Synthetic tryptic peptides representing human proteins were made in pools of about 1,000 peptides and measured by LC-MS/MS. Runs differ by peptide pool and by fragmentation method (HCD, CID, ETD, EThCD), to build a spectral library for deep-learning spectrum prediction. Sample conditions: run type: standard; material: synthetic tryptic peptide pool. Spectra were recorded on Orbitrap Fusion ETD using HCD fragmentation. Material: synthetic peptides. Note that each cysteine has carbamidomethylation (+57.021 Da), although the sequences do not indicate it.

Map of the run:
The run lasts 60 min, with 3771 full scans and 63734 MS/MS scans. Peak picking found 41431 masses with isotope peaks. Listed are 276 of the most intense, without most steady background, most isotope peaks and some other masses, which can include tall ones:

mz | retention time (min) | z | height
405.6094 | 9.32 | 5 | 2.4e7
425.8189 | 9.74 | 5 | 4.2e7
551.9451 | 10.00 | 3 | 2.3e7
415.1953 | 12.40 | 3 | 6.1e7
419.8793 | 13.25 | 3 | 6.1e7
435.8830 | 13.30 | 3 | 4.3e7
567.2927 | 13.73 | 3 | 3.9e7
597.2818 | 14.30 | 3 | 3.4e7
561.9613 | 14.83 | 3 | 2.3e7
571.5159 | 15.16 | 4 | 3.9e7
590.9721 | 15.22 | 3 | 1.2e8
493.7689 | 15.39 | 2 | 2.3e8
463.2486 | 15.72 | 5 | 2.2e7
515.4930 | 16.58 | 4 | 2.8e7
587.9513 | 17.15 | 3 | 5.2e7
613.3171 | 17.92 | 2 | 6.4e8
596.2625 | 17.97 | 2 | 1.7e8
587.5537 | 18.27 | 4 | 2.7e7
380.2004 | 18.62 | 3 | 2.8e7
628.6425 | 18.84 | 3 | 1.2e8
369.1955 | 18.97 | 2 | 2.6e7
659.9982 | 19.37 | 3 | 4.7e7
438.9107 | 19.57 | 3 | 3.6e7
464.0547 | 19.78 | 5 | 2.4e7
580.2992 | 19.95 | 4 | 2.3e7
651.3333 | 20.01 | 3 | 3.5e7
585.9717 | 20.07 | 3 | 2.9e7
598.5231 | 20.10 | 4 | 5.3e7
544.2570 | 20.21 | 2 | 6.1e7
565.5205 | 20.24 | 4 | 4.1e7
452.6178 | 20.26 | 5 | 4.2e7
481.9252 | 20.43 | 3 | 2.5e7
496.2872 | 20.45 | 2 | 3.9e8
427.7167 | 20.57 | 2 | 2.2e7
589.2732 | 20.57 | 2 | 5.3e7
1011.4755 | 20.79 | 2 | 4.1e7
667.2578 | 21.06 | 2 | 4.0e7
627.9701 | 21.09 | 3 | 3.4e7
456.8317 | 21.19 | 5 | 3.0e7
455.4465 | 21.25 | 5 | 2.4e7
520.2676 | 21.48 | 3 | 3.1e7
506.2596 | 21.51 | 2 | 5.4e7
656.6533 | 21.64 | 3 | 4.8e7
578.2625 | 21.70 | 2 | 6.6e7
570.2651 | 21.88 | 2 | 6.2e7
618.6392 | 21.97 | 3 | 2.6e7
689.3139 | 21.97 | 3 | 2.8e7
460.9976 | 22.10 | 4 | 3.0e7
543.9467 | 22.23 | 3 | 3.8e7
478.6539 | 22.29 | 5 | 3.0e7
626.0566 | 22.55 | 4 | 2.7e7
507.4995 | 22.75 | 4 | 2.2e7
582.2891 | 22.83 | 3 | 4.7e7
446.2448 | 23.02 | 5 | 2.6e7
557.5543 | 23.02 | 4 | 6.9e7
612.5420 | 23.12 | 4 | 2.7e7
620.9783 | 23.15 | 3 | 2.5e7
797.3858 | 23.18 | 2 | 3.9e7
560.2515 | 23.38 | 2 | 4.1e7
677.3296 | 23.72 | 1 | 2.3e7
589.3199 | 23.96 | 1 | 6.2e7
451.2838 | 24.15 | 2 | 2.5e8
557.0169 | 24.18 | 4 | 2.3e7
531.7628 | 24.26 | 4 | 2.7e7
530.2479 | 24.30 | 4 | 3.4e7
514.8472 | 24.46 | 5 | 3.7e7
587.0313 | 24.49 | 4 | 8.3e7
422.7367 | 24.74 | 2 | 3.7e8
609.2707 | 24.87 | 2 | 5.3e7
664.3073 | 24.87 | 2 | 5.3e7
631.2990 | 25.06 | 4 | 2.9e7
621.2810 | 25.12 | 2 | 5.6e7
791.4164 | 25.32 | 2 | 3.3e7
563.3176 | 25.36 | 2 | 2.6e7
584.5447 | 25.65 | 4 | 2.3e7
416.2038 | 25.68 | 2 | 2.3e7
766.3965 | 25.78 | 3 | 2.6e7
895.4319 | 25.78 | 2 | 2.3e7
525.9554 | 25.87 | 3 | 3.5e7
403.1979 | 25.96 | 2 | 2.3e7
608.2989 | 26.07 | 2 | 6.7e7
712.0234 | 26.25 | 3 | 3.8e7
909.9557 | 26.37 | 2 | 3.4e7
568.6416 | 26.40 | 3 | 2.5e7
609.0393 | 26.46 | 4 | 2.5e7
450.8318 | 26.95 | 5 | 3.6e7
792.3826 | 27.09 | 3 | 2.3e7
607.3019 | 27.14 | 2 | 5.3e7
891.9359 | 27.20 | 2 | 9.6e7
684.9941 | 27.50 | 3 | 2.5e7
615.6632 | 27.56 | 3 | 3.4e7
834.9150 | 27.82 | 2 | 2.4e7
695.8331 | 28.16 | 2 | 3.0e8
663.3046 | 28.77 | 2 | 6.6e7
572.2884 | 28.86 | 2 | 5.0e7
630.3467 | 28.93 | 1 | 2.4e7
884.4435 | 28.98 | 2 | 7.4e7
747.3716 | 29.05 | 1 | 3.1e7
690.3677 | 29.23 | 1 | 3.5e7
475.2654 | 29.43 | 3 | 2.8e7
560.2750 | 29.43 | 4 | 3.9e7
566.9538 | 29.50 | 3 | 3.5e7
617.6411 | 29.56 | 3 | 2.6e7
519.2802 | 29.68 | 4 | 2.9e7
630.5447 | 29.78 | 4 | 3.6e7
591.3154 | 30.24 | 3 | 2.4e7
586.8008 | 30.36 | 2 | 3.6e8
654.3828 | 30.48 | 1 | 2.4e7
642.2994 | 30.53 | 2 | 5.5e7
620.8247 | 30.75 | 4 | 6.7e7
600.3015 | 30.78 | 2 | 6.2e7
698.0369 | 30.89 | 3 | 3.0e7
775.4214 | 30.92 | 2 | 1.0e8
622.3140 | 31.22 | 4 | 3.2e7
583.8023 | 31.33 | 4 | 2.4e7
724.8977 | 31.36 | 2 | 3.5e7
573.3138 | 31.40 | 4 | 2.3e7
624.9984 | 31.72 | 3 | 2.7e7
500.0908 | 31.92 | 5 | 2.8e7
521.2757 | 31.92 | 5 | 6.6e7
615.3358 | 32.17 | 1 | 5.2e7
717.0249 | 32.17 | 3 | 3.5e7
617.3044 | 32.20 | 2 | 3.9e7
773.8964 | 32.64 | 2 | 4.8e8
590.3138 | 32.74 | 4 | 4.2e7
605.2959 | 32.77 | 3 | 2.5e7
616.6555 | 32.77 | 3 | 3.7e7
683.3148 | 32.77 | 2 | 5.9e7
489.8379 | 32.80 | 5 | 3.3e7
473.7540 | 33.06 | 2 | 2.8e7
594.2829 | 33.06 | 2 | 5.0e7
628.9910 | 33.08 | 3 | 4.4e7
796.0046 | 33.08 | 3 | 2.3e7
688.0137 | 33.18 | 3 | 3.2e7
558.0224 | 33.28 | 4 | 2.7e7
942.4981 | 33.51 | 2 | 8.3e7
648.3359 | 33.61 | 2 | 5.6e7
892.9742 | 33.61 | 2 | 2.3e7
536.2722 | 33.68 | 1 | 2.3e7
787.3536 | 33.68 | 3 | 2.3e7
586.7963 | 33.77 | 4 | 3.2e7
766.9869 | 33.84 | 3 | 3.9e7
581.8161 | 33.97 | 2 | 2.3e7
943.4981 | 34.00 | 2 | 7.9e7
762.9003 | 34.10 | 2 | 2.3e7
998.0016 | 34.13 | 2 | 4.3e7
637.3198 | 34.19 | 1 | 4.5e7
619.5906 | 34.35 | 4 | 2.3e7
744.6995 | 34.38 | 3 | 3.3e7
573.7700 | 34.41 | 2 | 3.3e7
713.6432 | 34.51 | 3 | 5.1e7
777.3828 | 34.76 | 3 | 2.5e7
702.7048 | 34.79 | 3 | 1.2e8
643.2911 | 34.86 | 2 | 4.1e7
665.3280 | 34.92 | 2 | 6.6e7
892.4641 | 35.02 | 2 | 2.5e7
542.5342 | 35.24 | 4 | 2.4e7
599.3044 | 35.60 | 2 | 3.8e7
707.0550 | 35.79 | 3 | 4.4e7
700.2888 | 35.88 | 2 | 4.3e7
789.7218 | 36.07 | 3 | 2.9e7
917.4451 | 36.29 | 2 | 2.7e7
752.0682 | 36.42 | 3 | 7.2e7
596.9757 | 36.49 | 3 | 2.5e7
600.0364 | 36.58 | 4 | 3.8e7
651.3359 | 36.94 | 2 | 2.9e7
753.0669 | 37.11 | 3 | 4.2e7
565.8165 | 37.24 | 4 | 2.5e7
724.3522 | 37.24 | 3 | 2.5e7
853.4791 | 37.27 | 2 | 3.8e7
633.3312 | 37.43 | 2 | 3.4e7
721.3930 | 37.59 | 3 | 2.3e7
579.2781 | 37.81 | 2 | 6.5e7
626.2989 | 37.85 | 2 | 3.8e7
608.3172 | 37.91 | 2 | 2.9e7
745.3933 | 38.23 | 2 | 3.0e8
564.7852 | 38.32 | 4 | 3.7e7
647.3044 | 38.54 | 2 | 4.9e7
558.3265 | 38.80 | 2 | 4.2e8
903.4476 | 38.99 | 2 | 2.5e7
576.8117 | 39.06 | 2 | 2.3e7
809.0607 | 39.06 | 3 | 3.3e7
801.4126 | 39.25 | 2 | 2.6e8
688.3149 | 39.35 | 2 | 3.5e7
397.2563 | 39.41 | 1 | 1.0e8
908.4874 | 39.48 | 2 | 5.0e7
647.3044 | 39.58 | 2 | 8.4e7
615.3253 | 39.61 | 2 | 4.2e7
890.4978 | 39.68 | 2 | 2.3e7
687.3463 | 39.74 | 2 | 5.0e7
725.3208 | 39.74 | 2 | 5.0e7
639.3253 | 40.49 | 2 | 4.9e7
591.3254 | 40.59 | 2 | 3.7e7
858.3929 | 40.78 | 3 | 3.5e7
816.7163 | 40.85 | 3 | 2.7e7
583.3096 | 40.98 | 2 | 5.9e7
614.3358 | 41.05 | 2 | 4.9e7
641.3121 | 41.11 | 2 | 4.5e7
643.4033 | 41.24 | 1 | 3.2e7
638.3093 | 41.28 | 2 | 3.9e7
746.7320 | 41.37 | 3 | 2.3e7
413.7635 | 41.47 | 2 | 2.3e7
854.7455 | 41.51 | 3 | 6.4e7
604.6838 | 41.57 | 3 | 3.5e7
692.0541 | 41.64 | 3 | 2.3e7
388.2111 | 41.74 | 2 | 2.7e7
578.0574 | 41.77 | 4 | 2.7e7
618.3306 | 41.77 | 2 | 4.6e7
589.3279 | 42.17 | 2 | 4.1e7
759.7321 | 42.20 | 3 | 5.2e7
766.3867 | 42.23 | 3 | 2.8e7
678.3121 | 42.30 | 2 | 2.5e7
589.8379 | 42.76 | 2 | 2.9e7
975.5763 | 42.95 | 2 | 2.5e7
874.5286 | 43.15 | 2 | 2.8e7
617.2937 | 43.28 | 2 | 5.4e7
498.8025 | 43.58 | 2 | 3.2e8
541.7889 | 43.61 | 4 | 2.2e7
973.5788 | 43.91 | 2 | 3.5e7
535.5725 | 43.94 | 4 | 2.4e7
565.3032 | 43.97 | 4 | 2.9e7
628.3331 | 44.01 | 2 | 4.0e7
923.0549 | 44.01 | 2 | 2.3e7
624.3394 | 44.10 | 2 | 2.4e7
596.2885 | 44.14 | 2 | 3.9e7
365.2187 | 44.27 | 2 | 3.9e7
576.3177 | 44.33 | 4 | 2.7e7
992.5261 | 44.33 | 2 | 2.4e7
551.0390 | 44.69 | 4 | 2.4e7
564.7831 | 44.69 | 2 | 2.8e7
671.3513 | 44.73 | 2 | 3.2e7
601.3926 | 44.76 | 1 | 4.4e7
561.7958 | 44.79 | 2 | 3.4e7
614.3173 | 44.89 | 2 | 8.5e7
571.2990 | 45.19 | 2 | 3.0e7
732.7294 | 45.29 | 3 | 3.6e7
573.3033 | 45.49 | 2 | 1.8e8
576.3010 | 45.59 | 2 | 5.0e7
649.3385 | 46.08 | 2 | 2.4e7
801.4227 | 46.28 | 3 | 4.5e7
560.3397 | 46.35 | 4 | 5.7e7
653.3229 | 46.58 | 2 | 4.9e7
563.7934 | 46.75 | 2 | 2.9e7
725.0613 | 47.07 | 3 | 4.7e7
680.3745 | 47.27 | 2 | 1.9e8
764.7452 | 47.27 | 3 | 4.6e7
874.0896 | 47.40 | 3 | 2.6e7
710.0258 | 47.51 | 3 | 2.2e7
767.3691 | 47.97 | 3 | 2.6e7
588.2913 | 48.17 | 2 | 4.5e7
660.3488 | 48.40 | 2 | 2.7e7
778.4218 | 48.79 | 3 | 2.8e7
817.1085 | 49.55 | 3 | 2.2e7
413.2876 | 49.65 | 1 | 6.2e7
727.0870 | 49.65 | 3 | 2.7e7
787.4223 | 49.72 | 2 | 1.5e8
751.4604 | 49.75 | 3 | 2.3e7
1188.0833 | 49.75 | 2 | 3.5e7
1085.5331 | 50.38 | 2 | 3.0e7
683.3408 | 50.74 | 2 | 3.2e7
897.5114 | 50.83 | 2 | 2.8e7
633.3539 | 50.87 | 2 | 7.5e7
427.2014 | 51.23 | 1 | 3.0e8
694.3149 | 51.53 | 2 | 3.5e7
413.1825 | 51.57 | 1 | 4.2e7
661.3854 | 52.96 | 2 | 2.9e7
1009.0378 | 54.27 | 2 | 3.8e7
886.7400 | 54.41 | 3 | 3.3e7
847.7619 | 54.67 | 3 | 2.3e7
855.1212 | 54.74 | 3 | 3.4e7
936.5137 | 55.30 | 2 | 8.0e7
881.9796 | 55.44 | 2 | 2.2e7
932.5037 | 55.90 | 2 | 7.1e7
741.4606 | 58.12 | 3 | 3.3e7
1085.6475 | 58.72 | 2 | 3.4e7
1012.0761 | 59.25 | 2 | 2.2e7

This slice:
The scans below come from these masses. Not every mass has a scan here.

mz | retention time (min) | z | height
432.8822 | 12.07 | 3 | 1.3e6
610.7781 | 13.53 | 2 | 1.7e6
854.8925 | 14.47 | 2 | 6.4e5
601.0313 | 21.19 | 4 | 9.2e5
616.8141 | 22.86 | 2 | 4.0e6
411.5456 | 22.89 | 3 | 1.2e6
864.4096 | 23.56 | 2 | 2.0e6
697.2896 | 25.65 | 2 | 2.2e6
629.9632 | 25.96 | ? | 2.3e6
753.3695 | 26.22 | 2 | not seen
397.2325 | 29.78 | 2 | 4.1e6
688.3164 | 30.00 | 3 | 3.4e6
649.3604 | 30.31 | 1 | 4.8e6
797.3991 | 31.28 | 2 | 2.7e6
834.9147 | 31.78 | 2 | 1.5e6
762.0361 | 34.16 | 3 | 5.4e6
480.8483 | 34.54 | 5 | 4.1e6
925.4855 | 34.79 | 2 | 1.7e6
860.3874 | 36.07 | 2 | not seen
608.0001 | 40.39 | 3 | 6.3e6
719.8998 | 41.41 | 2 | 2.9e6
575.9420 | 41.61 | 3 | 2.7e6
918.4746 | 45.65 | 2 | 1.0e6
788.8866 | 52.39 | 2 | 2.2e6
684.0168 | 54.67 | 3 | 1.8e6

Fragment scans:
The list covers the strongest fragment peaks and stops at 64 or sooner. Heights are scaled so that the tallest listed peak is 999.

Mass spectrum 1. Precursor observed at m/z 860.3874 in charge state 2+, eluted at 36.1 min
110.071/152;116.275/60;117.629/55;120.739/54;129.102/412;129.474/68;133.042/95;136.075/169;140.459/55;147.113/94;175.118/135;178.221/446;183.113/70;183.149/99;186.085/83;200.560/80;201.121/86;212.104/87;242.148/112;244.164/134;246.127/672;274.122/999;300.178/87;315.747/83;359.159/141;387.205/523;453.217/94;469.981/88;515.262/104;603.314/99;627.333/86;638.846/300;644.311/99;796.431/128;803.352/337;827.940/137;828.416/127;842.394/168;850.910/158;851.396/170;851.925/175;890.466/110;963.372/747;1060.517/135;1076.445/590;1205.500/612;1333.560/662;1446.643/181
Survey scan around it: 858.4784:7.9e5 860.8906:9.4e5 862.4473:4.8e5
What it could be:
#1 CLIQELCQCRPGEG (confidence 99%)
Assigned peaks: a1 (133.042), int. IQ (242.148), a2 (246.127), b2 (274.122), y4 (359.159), b3 (387.205), b4 (515.262), b5 (644.311), y7 (803.352), y8 (963.372), y9 (1076.445), b9 (1205.500), y11 (1333.560), y12 (1446.643)

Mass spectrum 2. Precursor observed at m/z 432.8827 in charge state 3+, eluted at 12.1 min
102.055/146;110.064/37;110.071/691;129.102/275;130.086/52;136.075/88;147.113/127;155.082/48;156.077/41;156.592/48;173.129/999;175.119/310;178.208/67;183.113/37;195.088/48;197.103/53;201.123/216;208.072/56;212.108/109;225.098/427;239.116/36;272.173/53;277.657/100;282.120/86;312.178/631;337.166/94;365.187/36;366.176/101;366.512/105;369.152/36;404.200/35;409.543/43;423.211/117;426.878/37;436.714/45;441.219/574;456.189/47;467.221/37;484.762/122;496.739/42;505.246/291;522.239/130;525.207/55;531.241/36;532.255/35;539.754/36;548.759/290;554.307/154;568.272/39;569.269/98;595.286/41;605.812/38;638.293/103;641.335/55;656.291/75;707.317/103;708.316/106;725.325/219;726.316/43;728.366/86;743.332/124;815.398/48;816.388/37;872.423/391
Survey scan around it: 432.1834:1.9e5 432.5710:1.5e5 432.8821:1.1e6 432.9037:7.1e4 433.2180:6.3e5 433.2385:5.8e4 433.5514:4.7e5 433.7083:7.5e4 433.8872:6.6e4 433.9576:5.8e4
What it could be:
#1 SLSHGSSSLEHR (confidence 99%)
Assigned peaks: immonium E (102.055), immonium H (110.071), y2^2+ (156.592), a2 (173.129), y1 (175.119), b2-H2O (183.113), int. HG (195.088), int. SH-CO (197.103), b2 (201.123), y3-H2O^2+ (212.108), int. SH (225.098), y4^2+ (277.657), int. SHG (282.120), y2 (312.178), y9^3+ (337.166), y10^3+ (366.176), y10^3+ isotope (366.512), int. SHGS (369.152), y3-H2O (423.211), prec-H2O^3+ (426.878), y8^2+ (436.714), y3 (441.219), int. SLEH (467.221), y9^2+ (505.246), y10-H2O^2+ (539.754), y10^2+ (548.759), y4 (554.307), b6 (569.269), b7-H2O (638.293), y5 (641.335), b7 (656.291), b8-H2O (725.325), b8-H2O isotope (726.316), y6 (728.366), b8 (743.332), y7 (815.398), y7 isotope (816.388), y8 (872.423)

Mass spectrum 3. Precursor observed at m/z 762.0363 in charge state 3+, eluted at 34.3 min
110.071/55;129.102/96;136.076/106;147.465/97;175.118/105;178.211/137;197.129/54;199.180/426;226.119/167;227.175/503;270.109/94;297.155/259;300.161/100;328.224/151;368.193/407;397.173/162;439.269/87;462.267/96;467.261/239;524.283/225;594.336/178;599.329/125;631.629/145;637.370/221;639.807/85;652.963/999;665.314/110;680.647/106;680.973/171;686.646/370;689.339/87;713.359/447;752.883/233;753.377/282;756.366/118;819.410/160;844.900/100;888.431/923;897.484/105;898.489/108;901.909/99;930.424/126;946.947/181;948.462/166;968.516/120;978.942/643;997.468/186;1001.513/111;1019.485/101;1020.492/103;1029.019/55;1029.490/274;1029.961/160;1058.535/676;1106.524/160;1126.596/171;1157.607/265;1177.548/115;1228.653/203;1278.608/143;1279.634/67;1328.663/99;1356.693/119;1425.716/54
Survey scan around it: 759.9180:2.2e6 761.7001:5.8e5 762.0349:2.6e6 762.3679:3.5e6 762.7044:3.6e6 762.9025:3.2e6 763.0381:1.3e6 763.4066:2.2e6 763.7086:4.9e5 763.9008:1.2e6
What it could be:
#1 LLTPGDYM[Oxidation]VTASAEGYHSVTR (confidence 99%)
Assigned peaks: immonium H (110.071), immonium Y (136.076), y1 (175.118), a2 (199.180), b2 (227.175), int. PGD (270.109), y5^2+ (300.161), b3 (328.224), y4 (462.267), y5 (599.329), y12^2+ (639.807), y18^3+ (652.963), y19^3+ (686.646), y13^2+ (689.339), prec-NH3^3+ (756.366), y7 (819.410), y16^2+ (901.909), y17^2+ (930.424), y18-CH4SO^2+ (946.947), y8 (948.462), y18^2+ (978.942), y9 (1019.485), y9 isotope (1020.492), y10 (1106.524), y11 (1177.548), y12 (1278.608)

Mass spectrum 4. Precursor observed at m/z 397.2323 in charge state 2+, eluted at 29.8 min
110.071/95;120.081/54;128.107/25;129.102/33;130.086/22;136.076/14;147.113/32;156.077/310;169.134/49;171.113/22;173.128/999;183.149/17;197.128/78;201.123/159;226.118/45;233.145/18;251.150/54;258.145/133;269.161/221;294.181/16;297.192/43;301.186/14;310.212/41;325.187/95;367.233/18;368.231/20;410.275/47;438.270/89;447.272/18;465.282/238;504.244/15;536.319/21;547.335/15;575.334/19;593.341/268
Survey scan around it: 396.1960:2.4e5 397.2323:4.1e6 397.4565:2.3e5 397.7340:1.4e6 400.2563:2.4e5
What it could be:
#1 SLGAPVLH (confidence 95%)
Assigned peaks: immonium H (110.071), y1 (156.077), int. PV-CO (169.134), int. LG (171.113), a2 (173.128), int. PV (197.128), b2 (201.123), int. GAP (226.118), y4^2+ (233.145), y2-H2O (251.150), b3 (258.145), y2 (269.161), int. PVL (310.212), int. GAPV (325.187), y3 (368.231), y4-H2O (447.272), y4 (465.282), y5 (536.319), y6 (593.341)

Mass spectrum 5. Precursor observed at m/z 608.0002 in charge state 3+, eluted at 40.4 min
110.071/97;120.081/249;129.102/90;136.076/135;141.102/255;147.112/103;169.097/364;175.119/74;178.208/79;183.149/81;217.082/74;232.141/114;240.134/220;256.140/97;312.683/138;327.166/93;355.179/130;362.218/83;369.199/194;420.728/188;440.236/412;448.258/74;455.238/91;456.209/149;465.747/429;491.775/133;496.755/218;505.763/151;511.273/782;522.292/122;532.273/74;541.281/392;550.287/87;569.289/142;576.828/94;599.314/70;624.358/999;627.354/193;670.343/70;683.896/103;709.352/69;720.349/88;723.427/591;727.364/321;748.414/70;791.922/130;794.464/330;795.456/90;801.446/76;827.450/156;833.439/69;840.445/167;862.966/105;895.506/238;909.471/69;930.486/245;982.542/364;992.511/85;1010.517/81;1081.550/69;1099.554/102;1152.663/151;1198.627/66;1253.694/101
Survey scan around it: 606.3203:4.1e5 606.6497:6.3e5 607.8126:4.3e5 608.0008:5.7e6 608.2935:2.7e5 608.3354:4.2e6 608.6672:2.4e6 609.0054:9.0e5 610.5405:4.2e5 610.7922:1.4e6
What it could be:
#1 PAASEITGLSTAVLAAHGR (confidence 99%)
Assigned peaks: immonium H (110.071), a2 (141.102), b2 (169.097), y1 (175.119), int. SE (217.082), y2 (232.141), b3 (240.134), y5^2+ (256.140), y6^2+ (312.683), b4 (327.166), y7^2+ (362.218), y3 (369.199), y4 (440.236), y9^2+ (448.258), b5 (456.209), y10^2+ (491.775), y5 (511.273), b6 (569.289), y12^2+ (576.828), y6 (624.358), y13^2+ (627.354), b7 (670.343), y14^2+ (683.896), b8-H2O (709.352), y7 (723.427), b8 (727.364), y15^2+ (748.414), y8 (794.464), y8 isotope (795.456), y17^2+ (827.450), b9 (840.445), y18^2+ (862.966), y9 (895.506), b10-H2O (909.471), y10 (982.542), b11-H2O (1010.517), b12-H2O (1081.550), b12 (1099.554), b13 (1198.627), y13 (1253.694)

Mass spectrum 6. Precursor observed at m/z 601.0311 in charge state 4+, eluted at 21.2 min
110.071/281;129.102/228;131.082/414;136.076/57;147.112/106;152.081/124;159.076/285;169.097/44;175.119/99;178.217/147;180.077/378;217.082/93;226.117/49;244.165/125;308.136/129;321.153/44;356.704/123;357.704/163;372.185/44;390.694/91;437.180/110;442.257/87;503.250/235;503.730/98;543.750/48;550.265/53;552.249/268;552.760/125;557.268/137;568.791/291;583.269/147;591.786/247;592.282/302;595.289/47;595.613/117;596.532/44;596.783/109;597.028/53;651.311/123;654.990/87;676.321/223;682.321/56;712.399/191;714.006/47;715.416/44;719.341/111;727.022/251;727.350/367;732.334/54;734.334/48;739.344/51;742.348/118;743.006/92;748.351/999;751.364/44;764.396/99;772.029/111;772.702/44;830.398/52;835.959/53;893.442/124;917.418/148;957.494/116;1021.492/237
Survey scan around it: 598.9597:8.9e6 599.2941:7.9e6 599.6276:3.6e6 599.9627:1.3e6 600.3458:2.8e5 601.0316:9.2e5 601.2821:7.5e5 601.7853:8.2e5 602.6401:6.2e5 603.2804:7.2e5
What it could be:
#1 DELEKNENLNDDKLDEENPK (confidence 60%)
Assigned peaks: y1-H2O (129.102), y1 (147.112), a2 (217.082), y2 (244.165), b10-NH3^2+ (591.786), b10-NH3^2+ isotope (592.282), prec-H2O^4+ (596.532), prec-NH3^4+ (596.783), prec-NH3^4+ isotope (597.028), b15^2+ (893.442)

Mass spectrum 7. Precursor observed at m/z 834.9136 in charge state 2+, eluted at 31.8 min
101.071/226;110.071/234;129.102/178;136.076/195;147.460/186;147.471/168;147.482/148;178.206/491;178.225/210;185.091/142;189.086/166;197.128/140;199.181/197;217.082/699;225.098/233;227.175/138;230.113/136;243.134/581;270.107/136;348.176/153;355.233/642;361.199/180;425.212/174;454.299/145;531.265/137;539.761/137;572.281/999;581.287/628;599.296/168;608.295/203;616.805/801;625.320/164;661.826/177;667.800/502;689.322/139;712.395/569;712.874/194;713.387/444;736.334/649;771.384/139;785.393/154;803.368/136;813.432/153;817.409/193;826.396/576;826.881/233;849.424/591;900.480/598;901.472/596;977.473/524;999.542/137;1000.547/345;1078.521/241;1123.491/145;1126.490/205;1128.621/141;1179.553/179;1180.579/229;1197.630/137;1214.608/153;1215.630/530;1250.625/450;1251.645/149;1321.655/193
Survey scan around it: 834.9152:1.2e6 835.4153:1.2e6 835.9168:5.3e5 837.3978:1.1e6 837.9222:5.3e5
What it could be:
#1 HSPAGSQALQTTAASEL (confidence 99%)
Assigned peaks: immonium Q (101.071), immonium H (110.071), b2 (225.098), int. AAS (230.113), y2-H2O (243.134), y3 (348.176), b9^2+ (425.212), b11-NH3^2+ (531.265), b11^2+ (539.761), b12-H2O^2+ (581.287), b13-H2O^2+ (616.805), b8 (736.334), y8-NH3 (803.368), prec-NH3^2+ (826.396), b9 (849.424), b10 (977.473), b11 (1078.521), b12 (1179.553), b13 (1250.625), b13 isotope (1251.645), b14 (1321.655)

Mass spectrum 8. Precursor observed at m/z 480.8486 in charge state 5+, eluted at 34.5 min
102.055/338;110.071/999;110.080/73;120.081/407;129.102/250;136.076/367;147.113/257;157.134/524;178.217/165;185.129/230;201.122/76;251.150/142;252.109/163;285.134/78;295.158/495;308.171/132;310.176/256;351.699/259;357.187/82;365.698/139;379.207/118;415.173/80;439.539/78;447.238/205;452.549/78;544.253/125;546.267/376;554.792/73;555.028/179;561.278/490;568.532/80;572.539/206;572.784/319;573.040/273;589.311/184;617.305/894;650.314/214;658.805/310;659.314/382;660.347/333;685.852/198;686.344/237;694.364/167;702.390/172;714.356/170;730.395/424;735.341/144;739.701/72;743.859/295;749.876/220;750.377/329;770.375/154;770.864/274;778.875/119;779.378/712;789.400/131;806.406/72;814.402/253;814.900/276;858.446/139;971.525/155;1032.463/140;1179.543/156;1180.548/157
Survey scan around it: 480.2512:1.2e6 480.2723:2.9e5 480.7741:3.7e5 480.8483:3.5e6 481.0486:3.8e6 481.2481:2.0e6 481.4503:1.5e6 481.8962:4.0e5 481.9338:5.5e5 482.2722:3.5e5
What it could be:
#1 AERPYIIAGLHFDQEVNHYK (confidence 99%)
Assigned peaks: immonium E (102.055), immonium H (110.071), immonium F (120.081), y1-H2O (129.102), immonium Y (136.076), y1 (147.113), int. IA-CO (157.134), int. IA (185.129), int. LH (251.150), int. NH (252.109), int. HF (285.134), int. GLH (308.171), y2 (310.176), b3 (357.187), b6^2+ (365.698), int. AGLH (379.207), int. NHY (415.173), y10^3+ (439.539), y3 (447.238), y4-NH3 (544.253), int. ERPY (546.267), y4 (561.278), a5 (589.311), b5 (617.305), y10^2+ (658.805), y10^2+ isotope (659.314), y5 (660.347), a6 (702.390), b6 (730.395), y12-NH3^2+ (735.341), y12^2+ (743.859), y13-H2O^2+ (770.375), y13-NH3^2+ (770.864), y13^2+ (779.378), y6 (789.400), b9 (971.525), y8 (1032.463), y9 (1179.543), y9 isotope (1180.548)

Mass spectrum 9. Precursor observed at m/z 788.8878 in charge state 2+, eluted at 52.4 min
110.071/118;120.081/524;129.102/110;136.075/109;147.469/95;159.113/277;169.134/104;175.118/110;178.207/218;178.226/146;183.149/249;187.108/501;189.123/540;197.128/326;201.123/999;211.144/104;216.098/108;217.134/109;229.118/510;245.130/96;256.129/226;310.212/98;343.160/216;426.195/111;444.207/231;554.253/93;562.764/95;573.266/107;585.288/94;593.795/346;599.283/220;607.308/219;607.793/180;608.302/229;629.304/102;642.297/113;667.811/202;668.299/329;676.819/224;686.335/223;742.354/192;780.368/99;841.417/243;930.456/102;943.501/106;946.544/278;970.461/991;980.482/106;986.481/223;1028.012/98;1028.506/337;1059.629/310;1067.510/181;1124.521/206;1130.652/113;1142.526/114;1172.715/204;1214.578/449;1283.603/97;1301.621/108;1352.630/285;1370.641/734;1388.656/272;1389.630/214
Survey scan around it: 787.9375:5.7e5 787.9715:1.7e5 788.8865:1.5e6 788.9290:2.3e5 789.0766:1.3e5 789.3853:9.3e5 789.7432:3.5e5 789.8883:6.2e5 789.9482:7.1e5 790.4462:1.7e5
What it could be:
#1 DLNTFLHEPFSSVA (confidence 99%)
Assigned peaks: immonium H (110.071), immonium F (120.081), int. SV-CO (159.113), int. SV (187.108), y2 (189.123), a2 (201.123), int. NT (216.098), int. PF-CO (217.134), b2 (229.118), int. PF (245.130), b3 (343.160), b4-H2O (426.195), b4 (444.207), b5-H2O (573.266), b10-NH3^2+ (599.283), y6 (607.308), b10^2+ (607.793), b10^2+ isotope (608.302), b11-H2O^2+ (642.297), prec-NH3^2+ (780.368), b7 (841.417), b8 (970.461), y9 (986.481), b9 (1067.510), b10 (1214.578), b11-H2O (1283.603), b11 (1301.621), b12-H2O (1370.641), b12 (1388.656)

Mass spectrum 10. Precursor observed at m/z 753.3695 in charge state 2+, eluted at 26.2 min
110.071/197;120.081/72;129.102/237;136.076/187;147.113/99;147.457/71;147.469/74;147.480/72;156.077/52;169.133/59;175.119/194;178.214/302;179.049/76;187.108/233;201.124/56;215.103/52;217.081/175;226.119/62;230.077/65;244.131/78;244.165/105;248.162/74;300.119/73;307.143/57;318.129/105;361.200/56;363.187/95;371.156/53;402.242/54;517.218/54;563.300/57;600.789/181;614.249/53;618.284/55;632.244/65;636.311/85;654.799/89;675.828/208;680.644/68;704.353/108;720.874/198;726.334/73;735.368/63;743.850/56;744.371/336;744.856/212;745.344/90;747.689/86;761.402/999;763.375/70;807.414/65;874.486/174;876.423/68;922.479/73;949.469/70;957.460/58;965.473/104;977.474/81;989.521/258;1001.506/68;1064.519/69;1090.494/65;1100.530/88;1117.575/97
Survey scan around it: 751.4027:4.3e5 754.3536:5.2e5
What it could be:
#1 TDTAQDIPTTVDTK (confidence 99%)
Assigned peaks: y1-H2O (129.102), y1 (147.113), int. VD-CO (187.108), int. TV (201.124), int. VD (215.103), b2 (217.081), y2 (248.162), b3-H2O (300.119), b3 (318.129), y3 (363.187), b4-H2O (371.156), b5 (517.218), y5 (563.300), b6-H2O (614.249), b6 (632.244), y12-H2O^2+ (636.311), prec-H2O^2+ (744.371), prec-NH3^2+ (744.856), b7 (745.344), y7 (761.402), y8 (874.486), y9 (989.521), y10-NH3 (1100.530), y10 (1117.575)

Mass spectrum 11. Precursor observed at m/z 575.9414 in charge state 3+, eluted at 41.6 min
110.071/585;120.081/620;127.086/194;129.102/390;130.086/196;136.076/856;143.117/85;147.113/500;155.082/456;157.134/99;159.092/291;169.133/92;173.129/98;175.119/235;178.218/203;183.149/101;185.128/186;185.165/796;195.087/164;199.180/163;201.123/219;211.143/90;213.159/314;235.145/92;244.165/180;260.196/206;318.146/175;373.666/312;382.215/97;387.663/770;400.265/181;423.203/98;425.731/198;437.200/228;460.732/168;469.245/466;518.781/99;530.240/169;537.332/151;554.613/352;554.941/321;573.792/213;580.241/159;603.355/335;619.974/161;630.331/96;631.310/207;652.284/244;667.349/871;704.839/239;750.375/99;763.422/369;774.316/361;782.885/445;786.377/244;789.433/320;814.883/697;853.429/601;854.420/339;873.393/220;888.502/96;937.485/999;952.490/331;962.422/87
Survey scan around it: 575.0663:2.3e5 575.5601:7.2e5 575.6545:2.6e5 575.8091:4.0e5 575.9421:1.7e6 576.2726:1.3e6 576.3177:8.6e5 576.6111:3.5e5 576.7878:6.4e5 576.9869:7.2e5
What it could be:
#1 PGYFDGHVWPM[Oxidation]YLK (confidence 99%)
Assigned peaks: immonium H (110.071), immonium F (120.081), a2 (127.086), y1-H2O (129.102), y1-NH3 (130.086), immonium Y (136.076), y1 (147.113), b2 (155.082), immonium W (159.092), int. GH (195.087), y2 (260.196), b3 (318.146), b7^2+ (387.663), b8^2+ (437.200), b9^2+ (530.240), prec-CH4SO^3+ (554.613), prec-CH4SO^3+ isotope (554.941), y9^2+ (573.792), b5 (580.241), y5-CH4SO (603.355), y10^2+ (631.310), b11^2+ (652.284), y5 (667.349), y11^2+ (704.839), b7 (774.316), y13-CH4SO^2+ (782.885), y12^2+ (786.377), y6-CH4SO (789.433), y13^2+ (814.883), y6 (853.429), y6 isotope (854.420), b8 (873.393), y7-CH4SO (888.502), y7 (952.490)

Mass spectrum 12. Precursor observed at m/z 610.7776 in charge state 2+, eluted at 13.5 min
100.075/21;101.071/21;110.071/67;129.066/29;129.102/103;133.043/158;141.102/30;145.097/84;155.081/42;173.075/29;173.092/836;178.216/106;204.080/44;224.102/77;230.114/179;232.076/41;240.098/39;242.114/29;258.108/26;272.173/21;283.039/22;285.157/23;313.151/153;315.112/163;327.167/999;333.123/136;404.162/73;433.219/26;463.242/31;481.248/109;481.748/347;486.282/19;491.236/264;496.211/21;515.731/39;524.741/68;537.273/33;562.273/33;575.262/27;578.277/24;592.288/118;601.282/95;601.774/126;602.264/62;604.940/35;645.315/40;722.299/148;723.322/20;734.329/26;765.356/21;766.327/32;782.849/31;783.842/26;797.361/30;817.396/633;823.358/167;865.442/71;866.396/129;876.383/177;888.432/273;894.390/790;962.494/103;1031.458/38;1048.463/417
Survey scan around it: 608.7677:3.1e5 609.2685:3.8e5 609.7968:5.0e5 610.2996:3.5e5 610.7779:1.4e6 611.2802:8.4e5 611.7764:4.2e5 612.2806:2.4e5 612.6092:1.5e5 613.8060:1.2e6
What it could be:
#1 ATCAPQHGAPGPG (confidence 99%)
Assigned peaks: immonium Q (101.071), immonium H (110.071), int. GA (129.066), immonium C(cam) (133.043), a2 (145.097), b2-H2O (155.081), b2 (173.092), int. CA-CO (204.080), y3 (230.114), int. CA (232.076), b3-H2O (315.112), y4 (327.167), b3 (333.123), b4 (404.162), int. PQHGA (491.236), b11-H2O^2+ (515.731), b11^2+ (524.741), y12^2+ (575.262), y7 (592.288), prec-H2O^2+ (601.774), prec-NH3^2+ (602.264), b7 (766.327), y9 (817.396), b8 (823.358), a9 (866.396), b9-H2O (876.383), y10 (888.432), b9 (894.390), b11 (1048.463)

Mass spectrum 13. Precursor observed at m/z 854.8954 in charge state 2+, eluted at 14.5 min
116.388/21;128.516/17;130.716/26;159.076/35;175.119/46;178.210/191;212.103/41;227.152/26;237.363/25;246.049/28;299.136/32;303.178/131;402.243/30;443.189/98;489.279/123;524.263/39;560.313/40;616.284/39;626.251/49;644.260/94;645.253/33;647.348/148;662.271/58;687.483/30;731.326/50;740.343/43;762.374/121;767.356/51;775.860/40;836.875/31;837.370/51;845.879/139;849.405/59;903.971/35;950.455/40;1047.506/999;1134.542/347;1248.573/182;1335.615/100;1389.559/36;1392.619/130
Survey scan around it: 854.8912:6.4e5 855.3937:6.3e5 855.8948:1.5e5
What it could be:
#1 GTASGSNSPTSDSASVQR (confidence 99%)
Assigned peaks: b2 (159.076), y1 (175.119), b3-H2O (212.103), b4-H2O (299.136), y2 (303.178), y3 (402.243), b6-H2O (443.189), y4 (489.279), y10^2+ (524.263), y5 (560.313), y12-NH3^2+ (616.284), b8-H2O (644.260), b8-NH3 (645.253), y6 (647.348), b8 (662.271), y15-H2O^2+ (731.326), y15^2+ (740.343), y7 (762.374), y16^2+ (775.860), prec-H2O^2+ (845.879), y8 (849.405), y9 (950.455), y10 (1047.506), y11 (1134.542), y12 (1248.573), y13 (1335.615), y14 (1392.619)

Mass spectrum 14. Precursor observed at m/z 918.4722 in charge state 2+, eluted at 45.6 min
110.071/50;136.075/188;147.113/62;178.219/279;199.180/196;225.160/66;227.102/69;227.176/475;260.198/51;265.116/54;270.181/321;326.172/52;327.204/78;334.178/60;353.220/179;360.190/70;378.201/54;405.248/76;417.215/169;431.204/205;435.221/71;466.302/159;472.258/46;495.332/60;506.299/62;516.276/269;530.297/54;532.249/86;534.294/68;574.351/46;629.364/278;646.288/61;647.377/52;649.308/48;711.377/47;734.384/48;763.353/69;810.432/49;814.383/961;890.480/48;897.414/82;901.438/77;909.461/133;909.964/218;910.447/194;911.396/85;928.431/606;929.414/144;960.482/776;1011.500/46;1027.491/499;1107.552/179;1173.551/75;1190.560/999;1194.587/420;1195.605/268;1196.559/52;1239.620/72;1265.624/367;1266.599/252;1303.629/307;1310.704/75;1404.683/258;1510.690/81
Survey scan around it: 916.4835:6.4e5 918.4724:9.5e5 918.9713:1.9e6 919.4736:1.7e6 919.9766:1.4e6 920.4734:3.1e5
What it could be:
#1 ILVNMASFPECTAAAIK (confidence 99%)
Assigned peaks: y1 (147.113), a2 (199.180), b2 (227.176), y2 (260.198), int. LVN (327.204), y6 (574.351), b7-H2O (711.377), y7 (734.384), prec-H2O^2+ (909.461), prec-NH3^2+ (909.964), y9 (960.482), y10 (1107.552), y11 (1194.587), y11 isotope (1195.605), y12 (1265.624), y14 (1510.690)

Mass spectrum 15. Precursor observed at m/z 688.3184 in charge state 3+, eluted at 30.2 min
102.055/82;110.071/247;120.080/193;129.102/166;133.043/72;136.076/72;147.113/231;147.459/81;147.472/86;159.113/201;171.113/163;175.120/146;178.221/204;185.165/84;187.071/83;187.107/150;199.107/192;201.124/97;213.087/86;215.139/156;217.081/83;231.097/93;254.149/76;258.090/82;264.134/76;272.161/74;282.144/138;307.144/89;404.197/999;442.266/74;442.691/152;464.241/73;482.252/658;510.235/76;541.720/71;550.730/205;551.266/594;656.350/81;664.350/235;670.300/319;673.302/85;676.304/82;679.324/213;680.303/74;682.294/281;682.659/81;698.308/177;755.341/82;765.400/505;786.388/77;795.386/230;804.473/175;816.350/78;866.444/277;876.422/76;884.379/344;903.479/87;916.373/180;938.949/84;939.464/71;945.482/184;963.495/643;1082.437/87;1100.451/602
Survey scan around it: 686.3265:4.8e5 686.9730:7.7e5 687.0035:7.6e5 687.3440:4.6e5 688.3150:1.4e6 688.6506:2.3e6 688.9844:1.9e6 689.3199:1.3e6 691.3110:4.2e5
What it could be:
#1 PSHSTTSGETDPTTIFPCK (confidence 99%)
Assigned peaks: immonium E (102.055), immonium H (110.071), immonium F (120.080), y1-H2O (129.102), immonium C(cam) (133.043), y1 (147.113), int. PT-CO (171.113), int. GE (187.071), int. PT (199.107), int. DP (213.087), int. TI (215.139), int. TD (217.081), int. ET (231.097), int. PC (258.090), y2 (307.144), y3 (404.197), b9^2+ (442.691), y8^2+ (482.252), b5 (510.235), b11-H2O^2+ (541.720), b11^2+ (550.730), y4 (551.266), y5 (664.350), b7-H2O (680.303), b7 (698.308), b8 (755.341), y6 (765.400), y7 (866.444), b9 (884.379), y8-H2O (945.482), y8 (963.495), b11-H2O (1082.437), b11 (1100.451)

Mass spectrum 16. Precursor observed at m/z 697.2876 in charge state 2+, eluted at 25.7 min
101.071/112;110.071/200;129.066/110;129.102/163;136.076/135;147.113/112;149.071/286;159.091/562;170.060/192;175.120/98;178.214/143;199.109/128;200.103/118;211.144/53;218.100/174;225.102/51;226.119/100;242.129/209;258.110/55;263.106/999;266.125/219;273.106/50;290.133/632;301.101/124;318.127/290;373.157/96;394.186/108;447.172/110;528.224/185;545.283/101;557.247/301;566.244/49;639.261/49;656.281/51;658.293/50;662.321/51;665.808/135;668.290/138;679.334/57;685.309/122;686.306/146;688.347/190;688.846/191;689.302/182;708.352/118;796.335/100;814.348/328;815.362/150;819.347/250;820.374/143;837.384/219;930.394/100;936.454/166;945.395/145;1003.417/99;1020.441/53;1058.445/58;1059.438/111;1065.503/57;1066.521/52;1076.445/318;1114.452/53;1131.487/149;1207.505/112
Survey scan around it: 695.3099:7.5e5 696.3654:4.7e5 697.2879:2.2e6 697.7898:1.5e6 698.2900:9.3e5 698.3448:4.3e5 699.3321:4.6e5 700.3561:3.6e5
What it could be:
#1 WMEQYQHQPM[Oxidation] (confidence 99%)
Assigned peaks: immonium Q (101.071), immonium H (110.071), immonium Y (136.076), immonium W (159.091), y2-CH4SO (199.109), int. QP (226.119), int. EQ (258.110), y2 (263.106), int. QH (266.125), a2 (290.133), b2 (318.127), y3-H2O (373.157), int. QHQ (394.186), b3 (447.172), y4 (528.224), int. QYQH (557.247), b8^2+ (566.244), y5-NH3 (639.261), y5 (656.281), y6 (819.347), y7-NH3 (930.394), b7 (1003.417), y8-H2O (1058.445), y8-NH3 (1059.438), y8 (1076.445), b8-NH3 (1114.452), b8 (1131.487), y9 (1207.505)

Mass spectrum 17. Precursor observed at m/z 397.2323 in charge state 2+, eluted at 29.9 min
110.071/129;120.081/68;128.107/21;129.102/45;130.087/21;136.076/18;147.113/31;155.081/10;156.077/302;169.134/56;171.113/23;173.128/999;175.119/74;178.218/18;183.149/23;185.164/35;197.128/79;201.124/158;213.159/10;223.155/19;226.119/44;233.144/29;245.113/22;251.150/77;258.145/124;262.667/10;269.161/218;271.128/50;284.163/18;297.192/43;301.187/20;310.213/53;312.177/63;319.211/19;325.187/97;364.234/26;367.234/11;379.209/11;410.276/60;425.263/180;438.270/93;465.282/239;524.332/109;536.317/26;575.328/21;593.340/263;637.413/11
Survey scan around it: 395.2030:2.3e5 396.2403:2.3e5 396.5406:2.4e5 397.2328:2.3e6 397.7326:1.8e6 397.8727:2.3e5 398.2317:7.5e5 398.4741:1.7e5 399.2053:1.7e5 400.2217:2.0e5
The same precursor as scan 4 and at about the same time. Recurring here: scan 4's b2, b3, y1, y2, y4, y4^2+, y5 and y6.
What it could be:
#1 SLGAPVLH (confidence 95%)
Assigned peaks: immonium H (110.071), y1 (156.077), int. PV-CO (169.134), int. LG (171.113), a2 (173.128), int. VL-CO (185.164), int. PV (197.128), b2 (201.124), int. VL (213.159), int. GAP (226.119), y4^2+ (233.144), y2-H2O (251.150), b3 (258.145), y2 (269.161), int. PVL (310.213), int. GAPV (325.187), y4 (465.282), y5 (536.317), y6 (593.340)

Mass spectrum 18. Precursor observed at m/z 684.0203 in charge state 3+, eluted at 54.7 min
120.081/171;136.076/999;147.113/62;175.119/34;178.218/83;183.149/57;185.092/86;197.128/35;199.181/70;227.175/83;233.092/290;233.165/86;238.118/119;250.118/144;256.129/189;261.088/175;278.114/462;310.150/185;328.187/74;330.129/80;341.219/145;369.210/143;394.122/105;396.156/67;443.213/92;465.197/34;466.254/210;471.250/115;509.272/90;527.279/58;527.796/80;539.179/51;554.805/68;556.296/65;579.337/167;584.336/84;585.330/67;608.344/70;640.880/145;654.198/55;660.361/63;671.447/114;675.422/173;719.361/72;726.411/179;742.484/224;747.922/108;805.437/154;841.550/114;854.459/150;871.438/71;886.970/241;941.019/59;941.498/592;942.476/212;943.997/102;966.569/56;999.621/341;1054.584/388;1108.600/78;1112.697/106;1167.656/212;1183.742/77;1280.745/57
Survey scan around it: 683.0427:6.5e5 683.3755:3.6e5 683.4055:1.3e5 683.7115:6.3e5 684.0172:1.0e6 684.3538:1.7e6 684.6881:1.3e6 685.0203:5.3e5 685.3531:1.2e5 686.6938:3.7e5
What it could be:
#1 YNYDDVLLLSQFIRPHG (confidence 99%)
Assigned peaks: immonium F (120.081), immonium Y (136.076), int. LL-CO (199.181), int. LL (227.175), a2 (250.118), b2-NH3 (261.088), b2 (278.114), y3 (310.150), int. DVL (328.187), int. DDV (330.129), int. YDD (394.122), int. DDVL (443.213), y4 (466.254), y8^2+ (471.250), y9^2+ (527.796), b4-NH3 (539.179), y5 (579.337), y10^2+ (584.336), y11^2+ (640.880), b5-NH3 (654.198), y6 (726.411), y13^2+ (747.922), y14^2+ (805.437), y7 (854.459), y15^2+ (886.970), y8 (941.498), y16^2+ (943.997), y9 (1054.584), y10 (1167.656), y11 (1280.745)

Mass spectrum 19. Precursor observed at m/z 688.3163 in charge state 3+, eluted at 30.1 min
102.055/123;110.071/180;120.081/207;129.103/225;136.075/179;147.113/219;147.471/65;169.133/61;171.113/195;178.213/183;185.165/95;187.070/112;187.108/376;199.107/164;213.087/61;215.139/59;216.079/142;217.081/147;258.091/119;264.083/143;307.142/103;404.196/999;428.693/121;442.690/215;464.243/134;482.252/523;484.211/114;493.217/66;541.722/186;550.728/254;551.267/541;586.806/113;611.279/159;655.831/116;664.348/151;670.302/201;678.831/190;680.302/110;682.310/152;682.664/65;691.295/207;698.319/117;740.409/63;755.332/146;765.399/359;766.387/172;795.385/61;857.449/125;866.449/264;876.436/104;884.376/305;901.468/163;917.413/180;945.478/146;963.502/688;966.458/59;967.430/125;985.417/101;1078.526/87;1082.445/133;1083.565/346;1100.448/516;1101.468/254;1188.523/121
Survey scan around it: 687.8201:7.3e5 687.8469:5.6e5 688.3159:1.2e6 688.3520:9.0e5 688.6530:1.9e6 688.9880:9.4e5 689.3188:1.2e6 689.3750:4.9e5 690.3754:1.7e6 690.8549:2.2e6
Same precursor as scan 15 and at about the same time. The peaks in common include scan 15's y2, y3, y4, y5, y6, y7, y8 and y8^2+.
What it could be:
#1 PSHSTTSGETDPTTIFPCK (confidence 99%)
Assigned peaks: immonium E (102.055), immonium H (110.071), immonium F (120.081), y1-H2O (129.103), y1 (147.113), int. PT-CO (171.113), int. GE (187.070), int. PT (199.107), int. DP (213.087), int. TI (215.139), int. TD (217.081), int. PC (258.091), y2 (307.142), y3 (404.196), b9^2+ (442.690), y8^2+ (482.252), b10-H2O^2+ (484.211), b10^2+ (493.217), b11-H2O^2+ (541.722), b11^2+ (550.728), y4 (551.267), b6 (611.279), y5 (664.348), b7-H2O (680.302), prec-H2O^3+ (682.310), b14-H2O^2+ (691.295), b8 (755.332), y6 (765.399), y7 (866.449), b9 (884.376), y8-H2O (945.478), y8 (963.502), b10 (985.417), y9 (1078.526), b11-H2O (1082.445), b11 (1100.448), b11 isotope (1101.468)

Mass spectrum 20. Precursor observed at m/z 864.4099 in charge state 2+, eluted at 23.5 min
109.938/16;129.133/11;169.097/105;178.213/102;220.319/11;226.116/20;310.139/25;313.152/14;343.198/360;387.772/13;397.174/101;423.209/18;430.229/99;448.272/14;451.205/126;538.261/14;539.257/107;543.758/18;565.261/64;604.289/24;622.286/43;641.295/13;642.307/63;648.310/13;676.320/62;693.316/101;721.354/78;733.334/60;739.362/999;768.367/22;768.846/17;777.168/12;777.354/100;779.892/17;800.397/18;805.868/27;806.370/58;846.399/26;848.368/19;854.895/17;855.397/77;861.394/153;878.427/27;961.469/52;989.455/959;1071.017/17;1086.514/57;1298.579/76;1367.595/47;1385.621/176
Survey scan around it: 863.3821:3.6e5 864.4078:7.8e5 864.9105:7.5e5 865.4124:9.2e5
What it could be:
#1 GAGAGHPGAGGAQPPDSPAGV (confidence 99%)
Assigned peaks: int. PA (169.097), int. QP (226.116), int. PPD (310.139), int. SPAG (313.152), y4 (343.198), int. PPDS (397.174), a6 (423.209), y5 (430.229), b6 (451.205), b14^2+ (543.758), int. PPDSPA (565.261), b16-NH3^2+ (641.295), y7 (642.307), b9 (676.320), b17^2+ (693.316), y8-H2O (721.354), b10 (733.334), y8 (739.362), b19-H2O^2+ (768.367), b19-NH3^2+ (768.846), b19^2+ (777.354), b20^2+ (805.868), prec-H2O^2+ (855.397), b12 (861.394), a13 (961.469), b13 (989.455), b14 (1086.514), b16 (1298.579), b17-H2O (1367.595), b17 (1385.621)

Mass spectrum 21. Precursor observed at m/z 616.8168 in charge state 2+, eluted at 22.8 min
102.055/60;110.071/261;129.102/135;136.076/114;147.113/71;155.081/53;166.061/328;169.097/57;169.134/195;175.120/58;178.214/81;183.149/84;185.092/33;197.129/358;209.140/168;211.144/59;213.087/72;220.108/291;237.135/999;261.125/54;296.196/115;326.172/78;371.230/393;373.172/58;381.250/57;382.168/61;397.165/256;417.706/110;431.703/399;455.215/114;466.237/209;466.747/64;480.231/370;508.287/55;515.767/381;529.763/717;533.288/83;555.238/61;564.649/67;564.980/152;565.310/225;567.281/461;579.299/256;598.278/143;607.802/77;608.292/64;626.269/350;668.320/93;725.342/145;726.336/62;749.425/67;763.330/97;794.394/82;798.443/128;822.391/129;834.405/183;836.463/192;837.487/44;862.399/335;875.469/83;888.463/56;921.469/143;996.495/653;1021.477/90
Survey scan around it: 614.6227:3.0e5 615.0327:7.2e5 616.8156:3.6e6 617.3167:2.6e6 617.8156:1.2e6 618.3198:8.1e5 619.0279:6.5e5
What it could be:
#1 VHCSALGHPVVG (confidence 99%)
Assigned peaks: immonium H (110.071), int. PV-CO (169.134), int. PV (197.129), a2 (209.140), b2 (237.135), int. PVV (296.196), y4 (371.230), b3 (397.165), b8^2+ (431.703), b9^2+ (480.231), y5 (508.287), b10^2+ (529.763), b5 (555.238), y6 (565.310), y11^2+ (567.281), b11^2+ (579.299), b6 (668.320), b7 (725.342), b7 isotope (726.336), y8 (749.425), a8 (834.405), y9 (836.463), b8 (862.399), y10 (996.495)

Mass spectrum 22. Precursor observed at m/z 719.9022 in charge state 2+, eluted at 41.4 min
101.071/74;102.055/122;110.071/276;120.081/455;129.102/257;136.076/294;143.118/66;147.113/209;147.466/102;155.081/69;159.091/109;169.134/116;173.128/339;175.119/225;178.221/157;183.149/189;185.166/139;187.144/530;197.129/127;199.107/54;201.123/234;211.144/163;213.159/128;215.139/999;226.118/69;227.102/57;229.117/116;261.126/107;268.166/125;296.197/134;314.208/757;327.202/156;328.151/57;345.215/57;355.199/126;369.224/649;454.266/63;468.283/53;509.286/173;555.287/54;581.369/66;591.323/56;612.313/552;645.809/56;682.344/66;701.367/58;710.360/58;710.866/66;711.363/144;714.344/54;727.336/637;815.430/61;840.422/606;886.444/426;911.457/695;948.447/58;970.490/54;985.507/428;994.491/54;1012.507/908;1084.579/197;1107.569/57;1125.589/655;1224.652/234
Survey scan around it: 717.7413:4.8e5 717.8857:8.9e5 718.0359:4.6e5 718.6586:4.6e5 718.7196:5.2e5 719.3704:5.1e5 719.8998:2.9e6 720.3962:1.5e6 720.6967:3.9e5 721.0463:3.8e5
What it could be:
#1 TLVLTALDGGEPPR (confidence 99%)
Assigned peaks: immonium E (102.055), y1 (175.119), int. LV-CO (185.166), a2 (187.144), b2-H2O (197.129), int. EP-CO (199.107), int. LD-CO (201.123), int. LV (213.159), b2 (215.139), int. EP (227.102), int. LD (229.117), b3-H2O (296.197), b3 (314.208), y3 (369.224), y5 (555.287), b6-H2O (581.369), y6 (612.313), y7 (727.336), y8 (840.422), y9 (911.457), y10-H2O (994.491), y10 (1012.507), y11-H2O (1107.569), y11 (1125.589), y12 (1224.652)

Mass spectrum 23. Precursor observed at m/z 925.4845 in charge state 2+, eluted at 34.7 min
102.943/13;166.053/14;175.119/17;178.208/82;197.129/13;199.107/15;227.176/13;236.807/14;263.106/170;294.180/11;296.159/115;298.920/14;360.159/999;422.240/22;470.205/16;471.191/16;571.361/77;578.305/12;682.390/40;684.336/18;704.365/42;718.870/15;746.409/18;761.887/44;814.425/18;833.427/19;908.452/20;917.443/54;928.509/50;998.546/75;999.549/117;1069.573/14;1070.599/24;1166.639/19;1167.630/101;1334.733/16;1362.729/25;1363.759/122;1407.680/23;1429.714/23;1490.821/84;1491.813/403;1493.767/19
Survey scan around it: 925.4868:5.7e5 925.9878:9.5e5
What it could be:
#1 AGPPVPASHIAPAPVQPPM[Oxidation] (confidence 90%)
Assigned peaks: y1 (166.053), int. PV (197.129), y2-CH4SO (199.107), y2 (263.106), int. PPV (294.180), y3-CH4SO (296.159), y3 (360.159), b5 (422.240), y4-H2O (470.205), y4-NH3 (471.191), y6 (684.336), b9 (814.425), b11 (998.546), b13 (1166.639), b15 (1362.729), b16 (1490.821)

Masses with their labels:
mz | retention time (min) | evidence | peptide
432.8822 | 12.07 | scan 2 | SLSHGSSSLEHR
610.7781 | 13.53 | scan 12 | ATCAPQHGAPGPG
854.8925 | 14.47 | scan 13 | GTASGSNSPTSDSASVQR
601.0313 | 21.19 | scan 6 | DELEKNENLNDDKLDEENPK (uncertain)
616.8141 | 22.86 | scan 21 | VHCSALGHPVVG
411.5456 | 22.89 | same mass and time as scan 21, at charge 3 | VHCSALGHPVVG
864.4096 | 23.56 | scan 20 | GAGAGHPGAGGAQPPDSPAGV
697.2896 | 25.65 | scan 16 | WMEQYQHQPM[Oxidation]
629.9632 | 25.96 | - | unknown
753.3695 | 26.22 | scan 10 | TDTAQDIPTTVDTK
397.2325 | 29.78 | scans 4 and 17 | SLGAPVLH
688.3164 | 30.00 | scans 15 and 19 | PSHSTTSGETDPTTIFPCK
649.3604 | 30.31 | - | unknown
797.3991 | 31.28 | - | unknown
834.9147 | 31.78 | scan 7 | HSPAGSQALQTTAASEL
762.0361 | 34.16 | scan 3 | LLTPGDYM[Oxidation]VTASAEGYHSVTR
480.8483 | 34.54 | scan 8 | AERPYIIAGLHFDQEVNHYK
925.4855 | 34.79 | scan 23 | AGPPVPASHIAPAPVQPPM[Oxidation]
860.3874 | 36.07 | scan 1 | CLIQELCQCRPGEG
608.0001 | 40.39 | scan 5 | PAASEITGLSTAVLAAHGR
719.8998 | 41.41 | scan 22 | TLVLTALDGGEPPR
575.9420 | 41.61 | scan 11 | PGYFDGHVWPM[Oxidation]YLK
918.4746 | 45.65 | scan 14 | ILVNMASFPECTAAAIK
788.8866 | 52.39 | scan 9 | DLNTFLHEPFSSVA
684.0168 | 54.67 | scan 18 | YNYDDVLLLSQFIRPHG